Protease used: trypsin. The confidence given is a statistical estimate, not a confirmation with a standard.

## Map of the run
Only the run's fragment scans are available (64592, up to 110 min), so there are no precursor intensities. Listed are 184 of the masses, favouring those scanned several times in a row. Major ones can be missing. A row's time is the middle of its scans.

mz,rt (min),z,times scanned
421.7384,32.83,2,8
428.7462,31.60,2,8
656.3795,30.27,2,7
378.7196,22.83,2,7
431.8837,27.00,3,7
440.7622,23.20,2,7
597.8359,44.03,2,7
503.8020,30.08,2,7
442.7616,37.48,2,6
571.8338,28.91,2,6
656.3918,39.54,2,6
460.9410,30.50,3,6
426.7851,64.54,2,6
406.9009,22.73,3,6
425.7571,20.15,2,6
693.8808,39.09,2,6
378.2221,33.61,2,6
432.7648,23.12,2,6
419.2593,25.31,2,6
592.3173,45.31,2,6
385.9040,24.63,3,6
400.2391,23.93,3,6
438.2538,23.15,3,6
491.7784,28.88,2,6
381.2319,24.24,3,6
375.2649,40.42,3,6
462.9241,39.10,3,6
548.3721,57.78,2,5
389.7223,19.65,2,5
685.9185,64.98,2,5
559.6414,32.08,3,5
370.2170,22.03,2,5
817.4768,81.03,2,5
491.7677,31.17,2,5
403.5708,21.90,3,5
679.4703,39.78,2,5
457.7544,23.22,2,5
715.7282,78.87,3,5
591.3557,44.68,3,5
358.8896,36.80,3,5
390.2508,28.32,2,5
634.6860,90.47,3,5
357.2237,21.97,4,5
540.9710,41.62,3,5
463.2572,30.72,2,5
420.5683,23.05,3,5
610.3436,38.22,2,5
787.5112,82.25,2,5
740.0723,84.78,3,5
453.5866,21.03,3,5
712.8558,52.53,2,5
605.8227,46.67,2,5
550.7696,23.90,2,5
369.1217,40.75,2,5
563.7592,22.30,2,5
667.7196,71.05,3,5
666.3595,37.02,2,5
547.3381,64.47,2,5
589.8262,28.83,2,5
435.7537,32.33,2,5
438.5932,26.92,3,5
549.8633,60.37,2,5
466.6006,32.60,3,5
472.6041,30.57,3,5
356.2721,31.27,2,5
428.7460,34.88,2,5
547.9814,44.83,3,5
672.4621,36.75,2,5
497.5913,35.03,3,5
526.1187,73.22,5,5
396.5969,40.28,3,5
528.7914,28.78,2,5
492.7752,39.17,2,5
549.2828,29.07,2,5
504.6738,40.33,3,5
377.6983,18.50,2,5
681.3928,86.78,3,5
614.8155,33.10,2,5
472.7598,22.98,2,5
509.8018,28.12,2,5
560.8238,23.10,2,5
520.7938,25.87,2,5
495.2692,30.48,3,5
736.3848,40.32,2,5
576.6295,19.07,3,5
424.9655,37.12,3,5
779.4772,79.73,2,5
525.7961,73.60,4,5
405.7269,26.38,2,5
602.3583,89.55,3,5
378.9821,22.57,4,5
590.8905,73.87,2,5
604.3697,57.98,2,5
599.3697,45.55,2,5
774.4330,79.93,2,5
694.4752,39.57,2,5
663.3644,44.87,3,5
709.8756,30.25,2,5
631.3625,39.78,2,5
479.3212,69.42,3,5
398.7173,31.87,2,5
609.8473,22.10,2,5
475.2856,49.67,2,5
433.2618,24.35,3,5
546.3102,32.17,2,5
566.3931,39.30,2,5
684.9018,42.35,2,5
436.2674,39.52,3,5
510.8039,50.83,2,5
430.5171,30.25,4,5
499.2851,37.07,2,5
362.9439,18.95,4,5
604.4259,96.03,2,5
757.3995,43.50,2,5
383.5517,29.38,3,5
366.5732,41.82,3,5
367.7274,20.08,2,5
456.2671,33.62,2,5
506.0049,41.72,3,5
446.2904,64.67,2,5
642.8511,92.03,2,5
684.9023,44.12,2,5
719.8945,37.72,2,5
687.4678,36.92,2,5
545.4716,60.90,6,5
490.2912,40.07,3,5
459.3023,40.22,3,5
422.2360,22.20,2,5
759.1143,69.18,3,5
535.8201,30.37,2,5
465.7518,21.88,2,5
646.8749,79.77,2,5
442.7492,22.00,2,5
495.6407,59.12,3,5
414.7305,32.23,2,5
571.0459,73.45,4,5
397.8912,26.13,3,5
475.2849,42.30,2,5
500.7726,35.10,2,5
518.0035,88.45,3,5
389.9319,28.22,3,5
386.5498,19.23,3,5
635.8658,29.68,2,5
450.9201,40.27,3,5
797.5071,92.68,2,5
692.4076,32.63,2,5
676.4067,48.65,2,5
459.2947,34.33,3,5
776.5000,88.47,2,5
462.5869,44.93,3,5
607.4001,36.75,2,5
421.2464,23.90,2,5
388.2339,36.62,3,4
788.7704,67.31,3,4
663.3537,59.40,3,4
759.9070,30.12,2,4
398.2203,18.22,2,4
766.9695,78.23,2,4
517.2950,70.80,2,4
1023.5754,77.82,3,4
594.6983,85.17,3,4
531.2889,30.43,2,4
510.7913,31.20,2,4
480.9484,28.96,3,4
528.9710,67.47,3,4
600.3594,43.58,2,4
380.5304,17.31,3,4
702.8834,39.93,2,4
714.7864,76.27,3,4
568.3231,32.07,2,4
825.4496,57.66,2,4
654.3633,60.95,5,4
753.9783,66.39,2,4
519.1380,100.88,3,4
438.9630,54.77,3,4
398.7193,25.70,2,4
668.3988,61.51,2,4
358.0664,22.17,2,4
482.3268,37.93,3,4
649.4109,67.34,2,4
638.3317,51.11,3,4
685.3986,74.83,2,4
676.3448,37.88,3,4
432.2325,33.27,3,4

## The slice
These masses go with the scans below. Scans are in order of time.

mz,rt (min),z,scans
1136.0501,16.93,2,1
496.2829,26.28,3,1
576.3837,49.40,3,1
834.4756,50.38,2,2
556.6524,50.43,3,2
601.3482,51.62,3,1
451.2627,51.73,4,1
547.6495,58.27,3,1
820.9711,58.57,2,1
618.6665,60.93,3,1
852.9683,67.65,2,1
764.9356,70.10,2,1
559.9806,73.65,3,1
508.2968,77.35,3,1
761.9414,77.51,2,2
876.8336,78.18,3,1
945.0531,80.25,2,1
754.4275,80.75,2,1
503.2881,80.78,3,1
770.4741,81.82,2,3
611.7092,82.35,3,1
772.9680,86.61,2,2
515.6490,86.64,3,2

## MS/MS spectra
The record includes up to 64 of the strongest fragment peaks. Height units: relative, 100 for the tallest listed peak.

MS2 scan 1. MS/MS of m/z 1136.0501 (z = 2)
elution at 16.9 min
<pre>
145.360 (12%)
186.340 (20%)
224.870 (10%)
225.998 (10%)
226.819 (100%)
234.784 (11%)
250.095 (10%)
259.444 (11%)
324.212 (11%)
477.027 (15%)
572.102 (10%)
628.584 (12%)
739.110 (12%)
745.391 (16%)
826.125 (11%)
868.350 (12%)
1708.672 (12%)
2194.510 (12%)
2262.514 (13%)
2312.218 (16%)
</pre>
Assignment: unknown

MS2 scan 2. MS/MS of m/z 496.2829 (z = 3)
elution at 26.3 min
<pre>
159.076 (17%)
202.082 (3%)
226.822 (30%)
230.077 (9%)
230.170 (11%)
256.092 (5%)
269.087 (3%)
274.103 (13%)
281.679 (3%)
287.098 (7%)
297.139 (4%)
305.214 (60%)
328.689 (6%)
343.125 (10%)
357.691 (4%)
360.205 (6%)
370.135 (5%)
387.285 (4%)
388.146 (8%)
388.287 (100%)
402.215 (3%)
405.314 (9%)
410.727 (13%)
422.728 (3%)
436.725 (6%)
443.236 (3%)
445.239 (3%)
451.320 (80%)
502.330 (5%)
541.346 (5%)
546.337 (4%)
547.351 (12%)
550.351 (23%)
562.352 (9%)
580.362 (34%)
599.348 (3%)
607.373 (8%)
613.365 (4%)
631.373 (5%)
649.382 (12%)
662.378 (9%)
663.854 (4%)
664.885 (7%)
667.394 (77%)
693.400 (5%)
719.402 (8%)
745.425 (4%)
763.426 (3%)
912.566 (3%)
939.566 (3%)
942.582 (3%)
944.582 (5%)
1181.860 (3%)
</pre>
Assignment: TGDNK[TMTpro]SEK[TMTpro]
Probability correct: 0.99
Runners-up: none close
Fragment assignments: 159.076 = b2, 202.082 = internal DN-CO, 230.077 = internal DN, 256.092 = b3-H2O, 274.103 = b3, 281.679 = y2-H2O++, 287.098 = internal GDN, 305.214 = whole tag, 370.135 = b4-H2O, 388.146 = b4, 402.215 = b5-NH3++, 410.727 = b5++, 445.239 = b6-H2O++, 451.320 = y1, 541.346 = y4-H2O++, 547.351 = internal NK[TMTpro], 550.351 = y4++, 562.352 = y2-H2O, 580.362 = y2, 607.373 = y5++, 649.382 = y3-H2O, 662.378 = internal DNK[TMTpro], 664.885 = y6++, 667.394 = y3, 693.400 = y7++, 719.402 = internal GDNK[TMTpro], 763.426 = internal NK[TMTpro]SE

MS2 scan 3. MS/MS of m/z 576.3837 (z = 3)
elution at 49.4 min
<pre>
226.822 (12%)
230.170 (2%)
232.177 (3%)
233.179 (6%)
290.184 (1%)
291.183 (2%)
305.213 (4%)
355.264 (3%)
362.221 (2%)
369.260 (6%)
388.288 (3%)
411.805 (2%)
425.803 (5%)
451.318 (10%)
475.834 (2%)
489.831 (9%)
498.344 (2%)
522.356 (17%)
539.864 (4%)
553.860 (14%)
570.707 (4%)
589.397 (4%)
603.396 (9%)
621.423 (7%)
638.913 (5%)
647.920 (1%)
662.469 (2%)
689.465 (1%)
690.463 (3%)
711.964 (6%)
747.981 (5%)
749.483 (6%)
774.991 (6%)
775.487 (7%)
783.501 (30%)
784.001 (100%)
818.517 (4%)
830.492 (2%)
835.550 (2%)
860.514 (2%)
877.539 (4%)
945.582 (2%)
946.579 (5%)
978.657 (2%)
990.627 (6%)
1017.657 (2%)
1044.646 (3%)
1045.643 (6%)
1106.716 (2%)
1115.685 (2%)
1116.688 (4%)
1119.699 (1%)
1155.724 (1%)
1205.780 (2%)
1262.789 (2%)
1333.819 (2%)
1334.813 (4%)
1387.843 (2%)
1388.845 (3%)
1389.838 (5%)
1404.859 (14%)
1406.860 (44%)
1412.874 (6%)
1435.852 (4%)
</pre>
Assignment: [TMTpro]-K[TMTpro]LQQVAK[TMTpro]
Probability correct: 0.99
Runners-up: none close
Fragment assignments: 305.213 = whole tag, 369.260 = b1++, 425.803 = b2++, 451.318 = y1, 489.831 = b3++, 522.356 = y2, 553.860 = b4++, 570.707 = prec-NH3+++, 603.396 = b5++, 621.423 = y3, 638.913 = b6++, 749.483 = y4, 860.514 = y5-NH3, 877.539 = y5, 978.657 = b3, 990.627 = y6, 1106.716 = b4, 1205.780 = b5

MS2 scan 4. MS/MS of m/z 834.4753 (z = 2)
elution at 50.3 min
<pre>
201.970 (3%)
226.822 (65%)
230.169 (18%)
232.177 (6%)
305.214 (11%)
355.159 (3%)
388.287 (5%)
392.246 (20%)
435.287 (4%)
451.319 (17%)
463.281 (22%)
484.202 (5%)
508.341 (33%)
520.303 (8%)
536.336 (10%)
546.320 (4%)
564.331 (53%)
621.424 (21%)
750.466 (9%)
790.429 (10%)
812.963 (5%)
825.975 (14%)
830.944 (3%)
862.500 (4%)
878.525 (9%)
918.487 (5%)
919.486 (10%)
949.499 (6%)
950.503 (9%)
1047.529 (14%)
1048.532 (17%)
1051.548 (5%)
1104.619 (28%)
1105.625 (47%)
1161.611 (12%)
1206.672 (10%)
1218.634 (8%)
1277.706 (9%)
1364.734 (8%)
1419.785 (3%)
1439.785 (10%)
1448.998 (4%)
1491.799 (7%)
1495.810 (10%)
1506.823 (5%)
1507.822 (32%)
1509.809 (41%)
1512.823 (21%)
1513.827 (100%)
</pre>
Assignment: [TMTpro]-SATPEQELGK[TMTpro]
Probability correct: 0.99
Runners-up: none close
Fragment assignments: 305.214 = whole tag, 355.159 = internal PEQ, 392.246 = b1, 435.287 = a2, 451.319 = y1, 463.281 = b2, 484.202 = internal PEQE, 508.341 = y2, 536.336 = a3, 546.320 = b3-H2O, 564.331 = b3, 621.424 = y3, 750.466 = y4, 790.429 = b5, 878.525 = y5, 918.487 = b6, 1047.529 = b7, 1048.532 = b7 isotope, 1104.619 = y7

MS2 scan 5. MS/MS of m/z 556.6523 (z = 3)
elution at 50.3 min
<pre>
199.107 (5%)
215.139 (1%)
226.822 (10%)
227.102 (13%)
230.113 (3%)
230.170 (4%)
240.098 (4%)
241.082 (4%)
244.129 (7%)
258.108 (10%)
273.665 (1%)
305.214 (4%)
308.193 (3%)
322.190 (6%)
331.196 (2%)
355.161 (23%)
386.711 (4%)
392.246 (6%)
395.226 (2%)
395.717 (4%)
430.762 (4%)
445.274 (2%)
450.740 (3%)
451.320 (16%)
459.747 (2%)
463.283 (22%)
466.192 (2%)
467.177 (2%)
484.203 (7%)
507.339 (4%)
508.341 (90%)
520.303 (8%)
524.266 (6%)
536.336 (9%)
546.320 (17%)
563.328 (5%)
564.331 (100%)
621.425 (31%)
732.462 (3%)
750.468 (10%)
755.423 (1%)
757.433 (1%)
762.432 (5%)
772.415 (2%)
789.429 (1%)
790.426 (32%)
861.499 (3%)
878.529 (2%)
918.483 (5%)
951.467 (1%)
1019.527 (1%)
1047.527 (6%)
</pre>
The same neutral mass as scan 4, at another charge and at about the same time. The peaks in common include that scan's b5, b6, b7, y1, y2, y3, y4 and y5.
Assignment: [TMTpro]-SATPEQELGK[TMTpro]
Probability correct: 0.99
Runners-up: none close
Fragment assignments: 199.107 = internal TP, 227.102 = internal PE, 230.113 = internal EQ-CO, 240.098 = internal EQ-H2O, 258.108 = internal EQ, 305.214 = whole tag, 355.161 = internal PEQ, 392.246 = b1, 430.762 = y5-H2O++, 445.274 = b2-H2O, 451.320 = y1, 463.283 = b2, 484.203 = internal PEQE, 508.341 = y2, 536.336 = a3, 546.320 = b3-H2O, 564.331 = b3, 621.425 = y3, 732.462 = y4-H2O, 750.468 = y4, 762.432 = a5, 772.415 = b5-H2O, 790.426 = b5, 861.499 = y5-NH3, 878.529 = y5, 918.483 = b6, 1019.527 = a7, 1047.527 = b7

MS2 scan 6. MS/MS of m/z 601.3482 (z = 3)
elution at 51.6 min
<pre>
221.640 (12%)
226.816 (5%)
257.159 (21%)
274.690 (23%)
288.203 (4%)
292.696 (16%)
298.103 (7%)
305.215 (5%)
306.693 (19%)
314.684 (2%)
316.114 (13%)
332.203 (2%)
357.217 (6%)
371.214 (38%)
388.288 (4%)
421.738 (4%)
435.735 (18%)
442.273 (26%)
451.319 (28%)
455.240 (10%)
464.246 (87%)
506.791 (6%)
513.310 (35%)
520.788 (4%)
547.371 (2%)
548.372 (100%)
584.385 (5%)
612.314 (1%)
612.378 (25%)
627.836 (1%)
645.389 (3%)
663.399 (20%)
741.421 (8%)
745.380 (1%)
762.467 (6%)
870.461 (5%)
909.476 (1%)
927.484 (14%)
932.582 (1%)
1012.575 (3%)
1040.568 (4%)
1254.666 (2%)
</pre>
Assignment: [TMTpro]-HAVEEGLVDPK[TMTpro]
Probability correct: 0.99
Runners-up: none close
Fragment assignments: 221.640 = b1++, 257.159 = b2++, 274.690 = y2++, 298.103 = internal EEG-H2O, 305.215 = whole tag, 306.693 = b3++, 316.114 = internal EEG, 332.203 = y3++, 371.214 = b4++, 435.735 = b5++, 442.273 = b1, 451.319 = y1, 455.240 = b6-H2O++, 464.246 = b6++, 513.310 = b2, 520.788 = b7++, 548.372 = y2, 584.385 = a3, 612.378 = b3, 627.836 = b9++, 645.389 = y3-H2O, 663.399 = y3, 741.421 = b4, 762.467 = y4, 870.461 = b5, 909.476 = b6-H2O, 927.484 = b6, 1012.575 = a7, 1040.568 = b7, 1254.666 = b9

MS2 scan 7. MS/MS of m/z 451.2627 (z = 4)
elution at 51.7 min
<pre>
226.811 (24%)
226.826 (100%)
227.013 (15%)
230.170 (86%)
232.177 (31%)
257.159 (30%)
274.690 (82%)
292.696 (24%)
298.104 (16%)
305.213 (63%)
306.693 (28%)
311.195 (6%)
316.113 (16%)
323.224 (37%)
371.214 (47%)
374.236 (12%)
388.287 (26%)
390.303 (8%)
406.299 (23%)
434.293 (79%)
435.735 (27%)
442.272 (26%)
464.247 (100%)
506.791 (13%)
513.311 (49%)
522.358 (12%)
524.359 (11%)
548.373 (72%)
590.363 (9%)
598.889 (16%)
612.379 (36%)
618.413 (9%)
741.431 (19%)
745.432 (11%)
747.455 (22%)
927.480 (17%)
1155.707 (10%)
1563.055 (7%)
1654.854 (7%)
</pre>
Same neutral mass as scan 6, in a different charge state and at about the same time. Shared peaks include scan 6's b3, b3++, b4++, b5++, b6, b6++, y2 and y2++.
Assignment: [TMTpro]-HAVEEGLVDPK[TMTpro]
Probability correct: 0.99
Runners-up: none close
Fragment assignments: 257.159 = b2++, 274.690 = y2++, 298.104 = internal EEG-H2O, 305.213 = whole tag, 306.693 = b3++, 316.113 = internal EEG, 371.214 = b4++, 434.293 = y1-NH3, 435.735 = b5++, 442.272 = b1, 464.247 = b6++, 513.311 = b2, 548.373 = y2, 612.379 = b3, 927.480 = b6

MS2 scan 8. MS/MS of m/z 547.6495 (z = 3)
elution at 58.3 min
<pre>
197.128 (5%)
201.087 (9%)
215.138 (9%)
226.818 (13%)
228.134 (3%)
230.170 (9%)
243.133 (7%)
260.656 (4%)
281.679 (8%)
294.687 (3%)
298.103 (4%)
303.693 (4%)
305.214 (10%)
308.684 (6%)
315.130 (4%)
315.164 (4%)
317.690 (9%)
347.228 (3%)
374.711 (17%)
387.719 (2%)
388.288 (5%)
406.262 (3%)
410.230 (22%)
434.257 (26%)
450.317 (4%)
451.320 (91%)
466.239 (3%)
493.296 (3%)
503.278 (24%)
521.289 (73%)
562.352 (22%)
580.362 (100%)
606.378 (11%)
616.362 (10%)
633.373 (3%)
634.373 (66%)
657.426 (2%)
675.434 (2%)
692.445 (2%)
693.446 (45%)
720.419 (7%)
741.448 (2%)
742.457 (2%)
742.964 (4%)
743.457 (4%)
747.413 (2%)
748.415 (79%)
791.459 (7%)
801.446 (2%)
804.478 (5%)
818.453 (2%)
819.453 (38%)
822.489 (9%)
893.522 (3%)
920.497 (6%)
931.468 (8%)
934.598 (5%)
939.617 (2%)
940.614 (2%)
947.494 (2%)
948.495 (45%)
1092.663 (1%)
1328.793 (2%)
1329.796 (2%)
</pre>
Assignment: [TMTpro]-ESLNAELEK[TMTpro]
Probability correct: 0.99
Runners-up: none close
Fragment assignments: 201.087 = internal AE, 215.138 = internal EL-CO, 228.134 = internal LN, 243.133 = internal EL, 281.679 = y2-H2O++, 305.214 = whole tag, 315.130 = internal NAE, 315.164 = internal SLN, 347.228 = y3++, 406.262 = a1, 434.257 = b1, 451.320 = y1, 493.296 = a2, 503.278 = b2-H2O, 521.289 = b2, 562.352 = y2-H2O, 580.362 = y2, 606.378 = a3, 616.362 = b3-H2O, 634.373 = b3, 675.434 = y3-H2O, 693.446 = y3, 720.419 = a4, 748.415 = b4, 791.459 = a5, 801.446 = b5-H2O, 804.478 = y4-H2O, 819.453 = b5, 822.489 = y4, 893.522 = y5, 920.497 = a6, 931.468 = b6-NH3, 948.495 = b6

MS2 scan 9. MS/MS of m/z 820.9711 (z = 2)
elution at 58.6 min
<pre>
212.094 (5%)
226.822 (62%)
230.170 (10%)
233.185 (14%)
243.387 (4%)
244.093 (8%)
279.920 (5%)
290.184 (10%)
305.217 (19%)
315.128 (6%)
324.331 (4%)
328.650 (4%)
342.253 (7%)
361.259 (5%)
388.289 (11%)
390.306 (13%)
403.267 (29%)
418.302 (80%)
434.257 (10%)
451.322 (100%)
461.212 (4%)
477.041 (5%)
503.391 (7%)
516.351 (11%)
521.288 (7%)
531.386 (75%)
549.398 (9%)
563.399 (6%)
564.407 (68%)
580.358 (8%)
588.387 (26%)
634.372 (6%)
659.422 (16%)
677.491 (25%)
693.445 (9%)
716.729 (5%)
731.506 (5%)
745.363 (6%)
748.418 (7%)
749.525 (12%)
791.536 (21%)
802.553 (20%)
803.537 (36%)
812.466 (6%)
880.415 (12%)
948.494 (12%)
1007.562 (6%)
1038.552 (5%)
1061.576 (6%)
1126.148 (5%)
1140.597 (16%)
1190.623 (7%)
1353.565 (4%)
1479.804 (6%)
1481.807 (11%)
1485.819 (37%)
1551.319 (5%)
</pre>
The same neutral mass as scan 8, in a different charge state and at about the same time. Recurring here: that scan's b1, b2, b3, b4, b6, y1, y2 and y3.
Assignment: [TMTpro]-ESLNAELEK[TMTpro]
Probability correct: 0.99
Runners-up: none close
Fragment assignments: 434.257 = b1, 451.322 = y1, 521.288 = b2, 580.358 = y2, 634.372 = b3, 693.445 = y3, 748.418 = b4, 812.466 = prec-NH3++, 948.494 = b6, 1007.562 = y6, 1061.576 = b7, 1190.623 = b8

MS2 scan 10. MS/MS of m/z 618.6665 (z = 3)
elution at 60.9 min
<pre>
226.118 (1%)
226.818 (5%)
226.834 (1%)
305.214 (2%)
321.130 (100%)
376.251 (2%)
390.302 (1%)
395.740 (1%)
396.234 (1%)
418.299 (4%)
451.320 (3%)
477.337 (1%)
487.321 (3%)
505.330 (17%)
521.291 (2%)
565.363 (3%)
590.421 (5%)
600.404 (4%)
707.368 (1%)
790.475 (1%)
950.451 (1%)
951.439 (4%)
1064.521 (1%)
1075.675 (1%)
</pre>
Assignment: [TMTpro]-ESWQ[Deamidated]DLPQNK[TMTpro]
Probability correct: 0.85
Runners-up: none close
Fragment assignments: 305.214 = whole tag, 395.740 = y4++, 451.320 = y1, 521.291 = b2, 565.363 = y2, 707.368 = b3, 790.475 = y4, 951.439 = b5, 1064.521 = b6

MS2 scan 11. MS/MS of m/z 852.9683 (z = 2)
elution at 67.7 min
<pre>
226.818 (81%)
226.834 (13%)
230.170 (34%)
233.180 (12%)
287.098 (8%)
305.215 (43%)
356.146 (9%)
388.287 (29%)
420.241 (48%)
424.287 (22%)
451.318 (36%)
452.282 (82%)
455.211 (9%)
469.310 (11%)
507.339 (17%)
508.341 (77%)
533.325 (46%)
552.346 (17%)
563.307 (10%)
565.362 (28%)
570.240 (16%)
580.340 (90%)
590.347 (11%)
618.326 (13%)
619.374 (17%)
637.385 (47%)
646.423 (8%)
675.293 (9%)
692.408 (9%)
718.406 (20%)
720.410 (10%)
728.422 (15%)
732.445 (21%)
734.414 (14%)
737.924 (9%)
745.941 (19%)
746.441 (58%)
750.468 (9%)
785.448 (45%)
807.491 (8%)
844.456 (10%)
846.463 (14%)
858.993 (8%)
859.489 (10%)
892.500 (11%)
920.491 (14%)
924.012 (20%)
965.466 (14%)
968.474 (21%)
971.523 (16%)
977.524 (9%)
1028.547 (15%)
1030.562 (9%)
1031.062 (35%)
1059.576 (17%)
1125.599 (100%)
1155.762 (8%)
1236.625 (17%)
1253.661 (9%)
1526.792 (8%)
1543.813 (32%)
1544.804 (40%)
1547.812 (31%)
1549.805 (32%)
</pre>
Assignment: [TMTpro]-FQPGWGYNK[TMTpro]
Probability correct: 0.99
Runners-up: none close
Fragment assignments: 305.215 = whole tag, 424.287 = a1, 451.318 = y1, 452.282 = b1, 552.346 = a2, 563.307 = y7++, 565.362 = y2, 580.340 = b2, 728.422 = y3, 734.414 = b4, 785.448 = y4, 844.456 = prec-NH3++, 892.500 = a5, 920.491 = b5, 971.523 = y5, 977.524 = b6, 1028.547 = y6, 1125.599 = y7, 1236.625 = b8-H2O, 1253.661 = y8

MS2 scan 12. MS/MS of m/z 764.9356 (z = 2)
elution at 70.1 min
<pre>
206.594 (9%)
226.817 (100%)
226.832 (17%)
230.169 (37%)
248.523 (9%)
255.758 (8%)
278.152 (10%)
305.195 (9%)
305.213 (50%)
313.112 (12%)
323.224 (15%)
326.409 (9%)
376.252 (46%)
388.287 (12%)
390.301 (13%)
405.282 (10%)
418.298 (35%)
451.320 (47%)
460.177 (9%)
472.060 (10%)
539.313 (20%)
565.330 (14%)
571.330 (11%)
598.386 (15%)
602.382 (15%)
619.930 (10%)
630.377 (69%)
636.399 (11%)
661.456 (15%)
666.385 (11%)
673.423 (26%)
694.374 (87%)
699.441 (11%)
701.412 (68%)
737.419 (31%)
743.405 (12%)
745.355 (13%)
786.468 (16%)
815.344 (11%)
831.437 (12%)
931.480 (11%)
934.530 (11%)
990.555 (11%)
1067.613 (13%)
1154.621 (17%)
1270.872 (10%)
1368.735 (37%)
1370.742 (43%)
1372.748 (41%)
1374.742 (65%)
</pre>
Assignment: [TMTpro]-AYGFSTFK[TMTpro]
Probability correct: 0.99
Runners-up: none close
Fragment assignments: 305.213 = whole tag, 376.252 = b1, 451.320 = y1, 539.313 = b2, 598.386 = y2, 699.441 = y3, 743.405 = b4, 786.468 = y4, 931.480 = b6, 990.555 = y6

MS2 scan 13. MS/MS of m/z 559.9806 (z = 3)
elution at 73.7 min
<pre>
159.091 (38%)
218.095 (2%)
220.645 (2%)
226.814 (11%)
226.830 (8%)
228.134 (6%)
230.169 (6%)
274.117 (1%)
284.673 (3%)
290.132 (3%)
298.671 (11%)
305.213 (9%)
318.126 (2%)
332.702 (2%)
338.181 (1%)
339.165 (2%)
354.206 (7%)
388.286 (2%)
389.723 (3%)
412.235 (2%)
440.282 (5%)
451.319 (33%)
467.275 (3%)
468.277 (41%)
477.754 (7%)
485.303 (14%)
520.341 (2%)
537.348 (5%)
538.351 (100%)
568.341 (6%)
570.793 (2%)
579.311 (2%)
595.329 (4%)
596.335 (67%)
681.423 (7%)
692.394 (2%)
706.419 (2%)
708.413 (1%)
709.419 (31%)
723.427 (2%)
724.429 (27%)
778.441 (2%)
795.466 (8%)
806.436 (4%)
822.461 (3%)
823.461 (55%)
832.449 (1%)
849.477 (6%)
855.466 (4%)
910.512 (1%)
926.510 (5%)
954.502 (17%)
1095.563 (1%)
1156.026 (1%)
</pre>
Assignment: [TMTpro]-YQLNMWSK[TMTpro]
Probability correct: 0.99
Runners-up: none close
Fragment assignments: 159.091 = imm. W, 228.134 = internal LN, 274.117 = internal WS, 290.132 = internal MW-CO, 305.213 = whole tag, 318.126 = internal MW, 354.206 = y3-NH3++, 440.282 = a1, 451.319 = y1, 468.277 = b1, 520.341 = y2-H2O, 538.351 = y2, 568.341 = a2, 579.311 = b2-NH3, 596.335 = b2, 681.423 = a3, 692.394 = b3-NH3, 706.419 = y3-H2O, 709.419 = b3, 724.429 = y3, 795.466 = a4, 806.436 = b4-NH3, 823.461 = b4, 855.466 = y4, 926.510 = a5, 954.502 = b5

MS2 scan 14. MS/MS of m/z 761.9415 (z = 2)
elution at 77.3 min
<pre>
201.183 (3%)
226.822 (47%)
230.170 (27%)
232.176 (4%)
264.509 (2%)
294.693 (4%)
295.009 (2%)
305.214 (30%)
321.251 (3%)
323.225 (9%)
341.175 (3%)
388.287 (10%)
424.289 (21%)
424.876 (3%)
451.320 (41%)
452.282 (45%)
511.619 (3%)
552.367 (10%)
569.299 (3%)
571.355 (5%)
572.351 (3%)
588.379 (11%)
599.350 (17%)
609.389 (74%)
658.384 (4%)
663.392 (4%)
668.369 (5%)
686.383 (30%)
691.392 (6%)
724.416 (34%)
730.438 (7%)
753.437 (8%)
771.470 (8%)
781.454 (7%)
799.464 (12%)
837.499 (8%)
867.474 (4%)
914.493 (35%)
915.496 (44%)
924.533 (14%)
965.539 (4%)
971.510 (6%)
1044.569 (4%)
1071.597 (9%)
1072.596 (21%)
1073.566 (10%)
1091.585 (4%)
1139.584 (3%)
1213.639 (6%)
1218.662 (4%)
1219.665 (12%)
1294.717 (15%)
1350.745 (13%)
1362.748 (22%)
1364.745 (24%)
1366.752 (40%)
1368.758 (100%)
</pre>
Assignment: [TMTpro]-FFSIDGTK[TMTpro]
Probability correct: 0.99
Runners-up: none close
Fragment assignments: 305.214 = whole tag, 424.289 = a1, 451.320 = y1, 452.282 = b1, 552.367 = y2, 571.355 = a2, 599.350 = b2, 609.389 = y3, 658.384 = a3, 668.369 = b3-H2O, 686.383 = b3, 724.416 = y4, 771.470 = a4, 781.454 = b4-H2O, 799.464 = b4, 837.499 = y5, 914.493 = b5, 924.533 = y6, 971.510 = b6, 1071.597 = y7

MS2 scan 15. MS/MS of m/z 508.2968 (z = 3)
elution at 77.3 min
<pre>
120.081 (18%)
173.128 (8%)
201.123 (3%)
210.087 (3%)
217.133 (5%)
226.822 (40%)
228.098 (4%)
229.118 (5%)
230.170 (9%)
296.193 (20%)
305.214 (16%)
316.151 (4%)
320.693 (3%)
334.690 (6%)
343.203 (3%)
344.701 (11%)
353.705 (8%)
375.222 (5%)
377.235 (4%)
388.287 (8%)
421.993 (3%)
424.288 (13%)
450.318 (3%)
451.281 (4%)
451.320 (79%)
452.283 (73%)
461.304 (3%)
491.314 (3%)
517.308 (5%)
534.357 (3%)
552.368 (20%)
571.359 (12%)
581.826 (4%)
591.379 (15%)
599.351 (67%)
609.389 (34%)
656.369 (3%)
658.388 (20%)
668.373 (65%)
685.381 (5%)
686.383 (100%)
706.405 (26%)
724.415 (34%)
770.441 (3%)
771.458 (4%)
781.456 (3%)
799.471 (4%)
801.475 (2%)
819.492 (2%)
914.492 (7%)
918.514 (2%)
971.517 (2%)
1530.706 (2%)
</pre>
The same neutral mass as scan 14, at another charge and at about the same time. The peaks in common include that scan's b3, b4, b5, b6, y1, y2, y3 and y4.
Assignment: [TMTpro]-FFSIDGTK[TMTpro]
Probability correct: 0.99
Runners-up: none close
Fragment assignments: 120.081 = imm. F, 173.128 = internal SI-CO, 201.123 = internal SI, 229.118 = internal ID, 296.193 = y3-H2O++, 305.214 = whole tag, 316.151 = internal SID, 353.705 = y4-H2O++, 424.288 = a1, 451.320 = y1, 452.283 = b1, 534.357 = y2-H2O, 552.368 = y2, 571.359 = a2, 591.379 = y3-H2O, 599.351 = b2, 609.389 = y3, 658.388 = a3, 668.373 = b3-H2O, 686.383 = b3, 706.405 = y4-H2O, 724.415 = y4, 781.456 = b4-H2O, 799.471 = b4, 819.492 = y5-H2O, 914.492 = b5, 971.517 = b6

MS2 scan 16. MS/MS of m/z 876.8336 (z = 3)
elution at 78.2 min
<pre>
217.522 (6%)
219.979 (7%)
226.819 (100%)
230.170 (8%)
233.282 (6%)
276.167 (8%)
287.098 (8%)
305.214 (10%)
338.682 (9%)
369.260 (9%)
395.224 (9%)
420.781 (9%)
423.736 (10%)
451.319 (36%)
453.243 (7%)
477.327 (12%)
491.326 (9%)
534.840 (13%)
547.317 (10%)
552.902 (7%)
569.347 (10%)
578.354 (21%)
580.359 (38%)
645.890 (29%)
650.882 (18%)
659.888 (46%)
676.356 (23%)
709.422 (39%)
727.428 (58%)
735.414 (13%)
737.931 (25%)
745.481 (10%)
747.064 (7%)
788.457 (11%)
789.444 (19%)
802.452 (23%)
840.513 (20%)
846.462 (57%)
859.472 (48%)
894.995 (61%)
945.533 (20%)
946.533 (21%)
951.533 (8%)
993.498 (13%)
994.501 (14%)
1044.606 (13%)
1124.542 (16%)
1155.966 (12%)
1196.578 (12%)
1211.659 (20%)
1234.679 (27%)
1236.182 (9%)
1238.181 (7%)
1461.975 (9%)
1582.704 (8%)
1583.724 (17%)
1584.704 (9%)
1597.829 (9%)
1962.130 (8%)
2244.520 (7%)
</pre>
Assignment: [TMTpro]-K[TMTpro]MISSYVGENALFEK[TMTpro]
Probability correct: 0.99
Runners-up: none close
Fragment assignments: 305.214 = whole tag, 369.260 = b1++, 451.319 = y1, 491.326 = b3++, 534.840 = b4++, 569.347 = b5-H2O++, 578.354 = b5++, 580.359 = y2, 650.882 = b6-H2O++, 659.888 = b6++, 709.422 = b7++, 727.428 = y3, 737.931 = b8++, 802.452 = b9++, 840.513 = y4, 859.472 = b10++, 894.995 = b11++, 951.533 = b12++, 1211.659 = y8
Probably mixed in: [TMTpro]-NQEIGVVGGGDTAMEEAQFLTR (3+), giving 276.167 = y2, 547.317 = b2, 676.356 = b3, 735.414 = y6, 789.444 = b4, 846.462 = b5, 945.533 = b6, 993.498 = y8, 1044.606 = b7, 1124.542 = y9, 1582.704 = y15

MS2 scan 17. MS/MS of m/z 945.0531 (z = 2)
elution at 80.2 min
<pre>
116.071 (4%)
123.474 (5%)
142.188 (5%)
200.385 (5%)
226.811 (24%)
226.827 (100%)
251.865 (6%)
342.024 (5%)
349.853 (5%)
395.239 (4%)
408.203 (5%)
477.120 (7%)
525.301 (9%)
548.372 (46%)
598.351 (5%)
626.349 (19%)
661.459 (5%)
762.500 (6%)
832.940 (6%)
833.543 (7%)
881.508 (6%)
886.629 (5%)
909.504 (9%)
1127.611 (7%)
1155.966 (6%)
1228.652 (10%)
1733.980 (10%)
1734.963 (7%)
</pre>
Assignment: [TMTpro]-GYTPSVFATLPK[TMTpro]
Probability correct: 0.99
Runners-up: none close
Fragment assignments: 525.301 = b2, 548.372 = y2, 598.351 = a3, 626.349 = b3, 661.459 = y3, 762.500 = y4, 833.543 = y5, 881.508 = a6, 909.504 = b6, 1127.611 = b8, 1228.652 = b9

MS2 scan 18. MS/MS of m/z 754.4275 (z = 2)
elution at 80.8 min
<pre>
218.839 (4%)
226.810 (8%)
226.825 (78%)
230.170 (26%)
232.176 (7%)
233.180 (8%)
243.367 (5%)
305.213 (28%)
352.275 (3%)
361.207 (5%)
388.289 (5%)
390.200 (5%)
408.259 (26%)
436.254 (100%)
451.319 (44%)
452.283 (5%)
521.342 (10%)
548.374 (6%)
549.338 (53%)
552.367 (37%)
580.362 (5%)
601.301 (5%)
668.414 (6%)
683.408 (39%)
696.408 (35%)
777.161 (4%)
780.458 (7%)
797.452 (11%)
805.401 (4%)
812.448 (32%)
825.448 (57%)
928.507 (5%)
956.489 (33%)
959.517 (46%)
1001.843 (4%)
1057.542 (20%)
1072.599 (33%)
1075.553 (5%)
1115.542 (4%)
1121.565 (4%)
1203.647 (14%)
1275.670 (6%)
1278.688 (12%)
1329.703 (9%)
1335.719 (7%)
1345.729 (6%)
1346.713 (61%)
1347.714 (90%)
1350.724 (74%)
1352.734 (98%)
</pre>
Assignment: [TMTpro]-MIFEMTK[TMTpro]
Probability correct: 0.99
Runners-up: none close
Fragment assignments: 305.213 = whole tag, 390.200 = internal IFE, 408.259 = a1, 436.254 = b1, 451.319 = y1, 521.342 = a2, 549.338 = b2, 552.367 = y2, 668.414 = a3, 683.408 = y3, 696.408 = b3, 797.452 = a4, 812.448 = y4, 825.448 = b4, 956.489 = b5, 959.517 = y5, 1057.542 = b6, 1072.599 = y6

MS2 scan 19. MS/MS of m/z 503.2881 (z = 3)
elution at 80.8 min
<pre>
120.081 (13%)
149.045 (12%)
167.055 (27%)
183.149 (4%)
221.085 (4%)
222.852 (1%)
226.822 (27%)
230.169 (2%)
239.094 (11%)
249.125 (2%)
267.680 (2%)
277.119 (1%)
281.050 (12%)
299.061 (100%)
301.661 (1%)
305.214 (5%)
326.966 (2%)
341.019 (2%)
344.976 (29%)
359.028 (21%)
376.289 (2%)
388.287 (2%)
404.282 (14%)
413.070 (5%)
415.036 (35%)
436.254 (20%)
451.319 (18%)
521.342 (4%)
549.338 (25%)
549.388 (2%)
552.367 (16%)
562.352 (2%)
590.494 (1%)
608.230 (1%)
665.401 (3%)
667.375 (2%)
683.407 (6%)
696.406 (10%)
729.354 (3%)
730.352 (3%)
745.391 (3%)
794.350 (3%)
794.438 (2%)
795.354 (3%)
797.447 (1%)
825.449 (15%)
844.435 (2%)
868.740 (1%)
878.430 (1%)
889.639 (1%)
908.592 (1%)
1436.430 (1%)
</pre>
Same neutral mass as scan 18, in a different charge state and at about the same time. The peaks in common include that scan's b1, b2, b3, b4, y1, y2 and y3.
Assignment: [TMTpro]-MIFEMTK[TMTpro]
Probability correct: 0.99
Runners-up: none close
Fragment assignments: 120.081 = imm. F, 267.680 = y2-H2O++, 305.214 = whole tag, 436.254 = b1, 451.319 = y1, 521.342 = a2, 549.338 = b2, 552.367 = y2, 665.401 = y3-H2O, 683.407 = y3, 696.406 = b3, 794.438 = y4-H2O, 825.449 = b4

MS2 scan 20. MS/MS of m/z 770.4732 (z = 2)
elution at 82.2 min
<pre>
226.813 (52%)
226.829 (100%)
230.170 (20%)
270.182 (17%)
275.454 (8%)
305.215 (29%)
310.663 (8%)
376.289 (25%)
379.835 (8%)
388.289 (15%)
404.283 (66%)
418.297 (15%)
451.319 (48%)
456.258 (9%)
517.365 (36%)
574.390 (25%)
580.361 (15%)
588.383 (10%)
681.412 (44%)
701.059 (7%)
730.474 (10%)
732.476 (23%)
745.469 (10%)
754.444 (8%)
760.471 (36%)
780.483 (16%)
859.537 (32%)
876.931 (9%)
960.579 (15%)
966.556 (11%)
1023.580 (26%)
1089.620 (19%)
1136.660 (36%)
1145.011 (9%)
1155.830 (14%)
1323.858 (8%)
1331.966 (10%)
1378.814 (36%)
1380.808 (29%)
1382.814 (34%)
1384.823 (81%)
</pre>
Assignment: [TMTpro]-VLGWVTEK[TMTpro]
Probability correct: 0.99
Runners-up: none close
Fragment assignments: 305.215 = whole tag, 376.289 = a1, 404.283 = b1, 451.319 = y1, 456.258 = internal LGWV, 517.365 = b2, 574.390 = b3, 580.361 = y2, 681.412 = y3, 732.476 = a4, 760.471 = b4, 780.483 = y4, 859.537 = b5, 960.579 = b6, 966.556 = y5, 1023.580 = y6, 1089.620 = b7, 1136.660 = y7

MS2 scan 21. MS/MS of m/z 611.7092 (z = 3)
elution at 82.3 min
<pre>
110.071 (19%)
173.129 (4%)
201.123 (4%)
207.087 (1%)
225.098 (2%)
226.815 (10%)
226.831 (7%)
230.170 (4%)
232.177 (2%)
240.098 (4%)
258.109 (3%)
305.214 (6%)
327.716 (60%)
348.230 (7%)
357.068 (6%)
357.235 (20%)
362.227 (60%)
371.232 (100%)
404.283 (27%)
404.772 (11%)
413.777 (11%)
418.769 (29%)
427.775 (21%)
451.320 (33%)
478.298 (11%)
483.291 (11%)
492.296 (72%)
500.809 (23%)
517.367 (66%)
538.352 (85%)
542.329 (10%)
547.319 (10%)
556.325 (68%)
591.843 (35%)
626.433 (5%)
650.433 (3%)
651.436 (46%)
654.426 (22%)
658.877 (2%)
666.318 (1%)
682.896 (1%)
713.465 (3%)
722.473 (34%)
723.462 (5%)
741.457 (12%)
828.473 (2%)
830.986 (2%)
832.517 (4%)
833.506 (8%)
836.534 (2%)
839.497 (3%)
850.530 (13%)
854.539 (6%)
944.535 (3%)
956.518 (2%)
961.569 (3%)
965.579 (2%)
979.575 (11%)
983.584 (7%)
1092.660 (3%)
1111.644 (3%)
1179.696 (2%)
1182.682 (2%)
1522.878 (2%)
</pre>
Assignment: [TMTpro]-VLHSLEQALSK[TMTpro]
Probability correct: 0.99
Runners-up: none close
Fragment assignments: 110.071 = imm. H, 173.129 = internal SL-CO, 201.123 = internal SL, 207.087 = internal HS-H2O, 225.098 = internal HS, 240.098 = internal EQ-H2O, 258.109 = internal EQ, 305.214 = whole tag, 327.716 = b3++, 362.227 = b4-H2O++, 371.232 = b4++, 404.283 = b1, 418.769 = b5-H2O++, 427.775 = b5++, 451.320 = y1, 483.291 = b6-H2O++, 492.296 = b6++, 517.367 = b2, 538.352 = y2, 547.319 = b7-H2O++, 556.325 = b7++, 591.843 = b8++, 626.433 = a3, 651.436 = y3, 654.426 = b3, 658.877 = y9++, 682.896 = b10-H2O++, 713.465 = a4, 722.473 = y4, 741.457 = b4, 832.517 = y5-H2O, 833.506 = y5-NH3, 836.534 = b5-H2O, 850.530 = y5, 854.539 = b5, 961.569 = y6-H2O, 965.579 = b6-H2O, 979.575 = y6, 983.584 = b6, 1092.660 = y7, 1111.644 = b7, 1179.696 = y8, 1182.682 = b8

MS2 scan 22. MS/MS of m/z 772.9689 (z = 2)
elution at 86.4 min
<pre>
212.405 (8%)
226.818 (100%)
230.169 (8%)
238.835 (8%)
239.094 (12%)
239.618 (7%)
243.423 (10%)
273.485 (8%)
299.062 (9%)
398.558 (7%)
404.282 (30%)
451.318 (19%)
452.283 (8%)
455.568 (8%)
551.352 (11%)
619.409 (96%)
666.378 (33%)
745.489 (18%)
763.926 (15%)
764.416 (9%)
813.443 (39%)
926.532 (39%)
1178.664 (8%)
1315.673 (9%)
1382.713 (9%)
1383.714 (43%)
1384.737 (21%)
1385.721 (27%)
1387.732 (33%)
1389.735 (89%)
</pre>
Assignment: [TMTpro]-VFDFIPAK[TMTpro]
Probability correct: 0.98
Runners-up: none close
Fragment assignments: 404.282 = b1, 451.318 = y1, 551.352 = b2, 619.409 = y3, 666.378 = b3, 813.443 = b4, 926.532 = b5

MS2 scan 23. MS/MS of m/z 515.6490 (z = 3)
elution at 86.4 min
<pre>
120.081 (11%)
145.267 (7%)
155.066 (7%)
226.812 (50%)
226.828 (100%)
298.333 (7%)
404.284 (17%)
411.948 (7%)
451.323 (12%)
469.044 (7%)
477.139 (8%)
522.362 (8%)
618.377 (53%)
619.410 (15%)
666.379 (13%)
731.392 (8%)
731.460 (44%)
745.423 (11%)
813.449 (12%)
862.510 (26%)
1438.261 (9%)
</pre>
Same neutral mass as scan 22, at another charge and at about the same time. Recurring here: that scan's b1, b3, b4, y1 and y3.
Assignment: [TMTpro]-VFDFIPAK[TMTpro]
Probability correct: 0.99
Runners-up: none close
Fragment assignments: 120.081 = imm. F, 404.284 = b1, 451.323 = y1, 522.362 = y2, 619.410 = y3, 666.379 = b3, 813.449 = b4

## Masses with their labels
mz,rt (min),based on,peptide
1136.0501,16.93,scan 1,unknown
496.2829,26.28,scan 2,TGDNK[TMTpro]SEK[TMTpro]
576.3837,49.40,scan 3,[TMTpro]-K[TMTpro]LQQVAK[TMTpro]
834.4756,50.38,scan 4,[TMTpro]-SATPEQELGK[TMTpro]
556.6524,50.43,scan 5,[TMTpro]-SATPEQELGK[TMTpro]
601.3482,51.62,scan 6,[TMTpro]-HAVEEGLVDPK[TMTpro]
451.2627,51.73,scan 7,[TMTpro]-HAVEEGLVDPK[TMTpro]
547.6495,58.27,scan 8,[TMTpro]-ESLNAELEK[TMTpro]
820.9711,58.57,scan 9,[TMTpro]-ESLNAELEK[TMTpro]
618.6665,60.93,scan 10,[TMTpro]-ESWQ[Deamidated]DLPQNK[TMTpro]
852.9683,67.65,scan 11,[TMTpro]-FQPGWGYNK[TMTpro]
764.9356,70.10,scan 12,[TMTpro]-AYGFSTFK[TMTpro]
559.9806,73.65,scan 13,[TMTpro]-YQLNMWSK[TMTpro]
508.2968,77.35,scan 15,[TMTpro]-FFSIDGTK[TMTpro]
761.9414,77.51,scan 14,[TMTpro]-FFSIDGTK[TMTpro]
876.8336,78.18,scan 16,[TMTpro]-K[TMTpro]MISSYVGENALFEK[TMTpro]
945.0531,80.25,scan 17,[TMTpro]-GYTPSVFATLPK[TMTpro]
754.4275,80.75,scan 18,[TMTpro]-MIFEMTK[TMTpro]
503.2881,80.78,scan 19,[TMTpro]-MIFEMTK[TMTpro]
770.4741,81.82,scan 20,[TMTpro]-VLGWVTEK[TMTpro]
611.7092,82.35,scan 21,[TMTpro]-VLHSLEQALSK[TMTpro]
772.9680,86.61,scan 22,[TMTpro]-VFDFIPAK[TMTpro]
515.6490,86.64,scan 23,[TMTpro]-VFDFIPAK[TMTpro]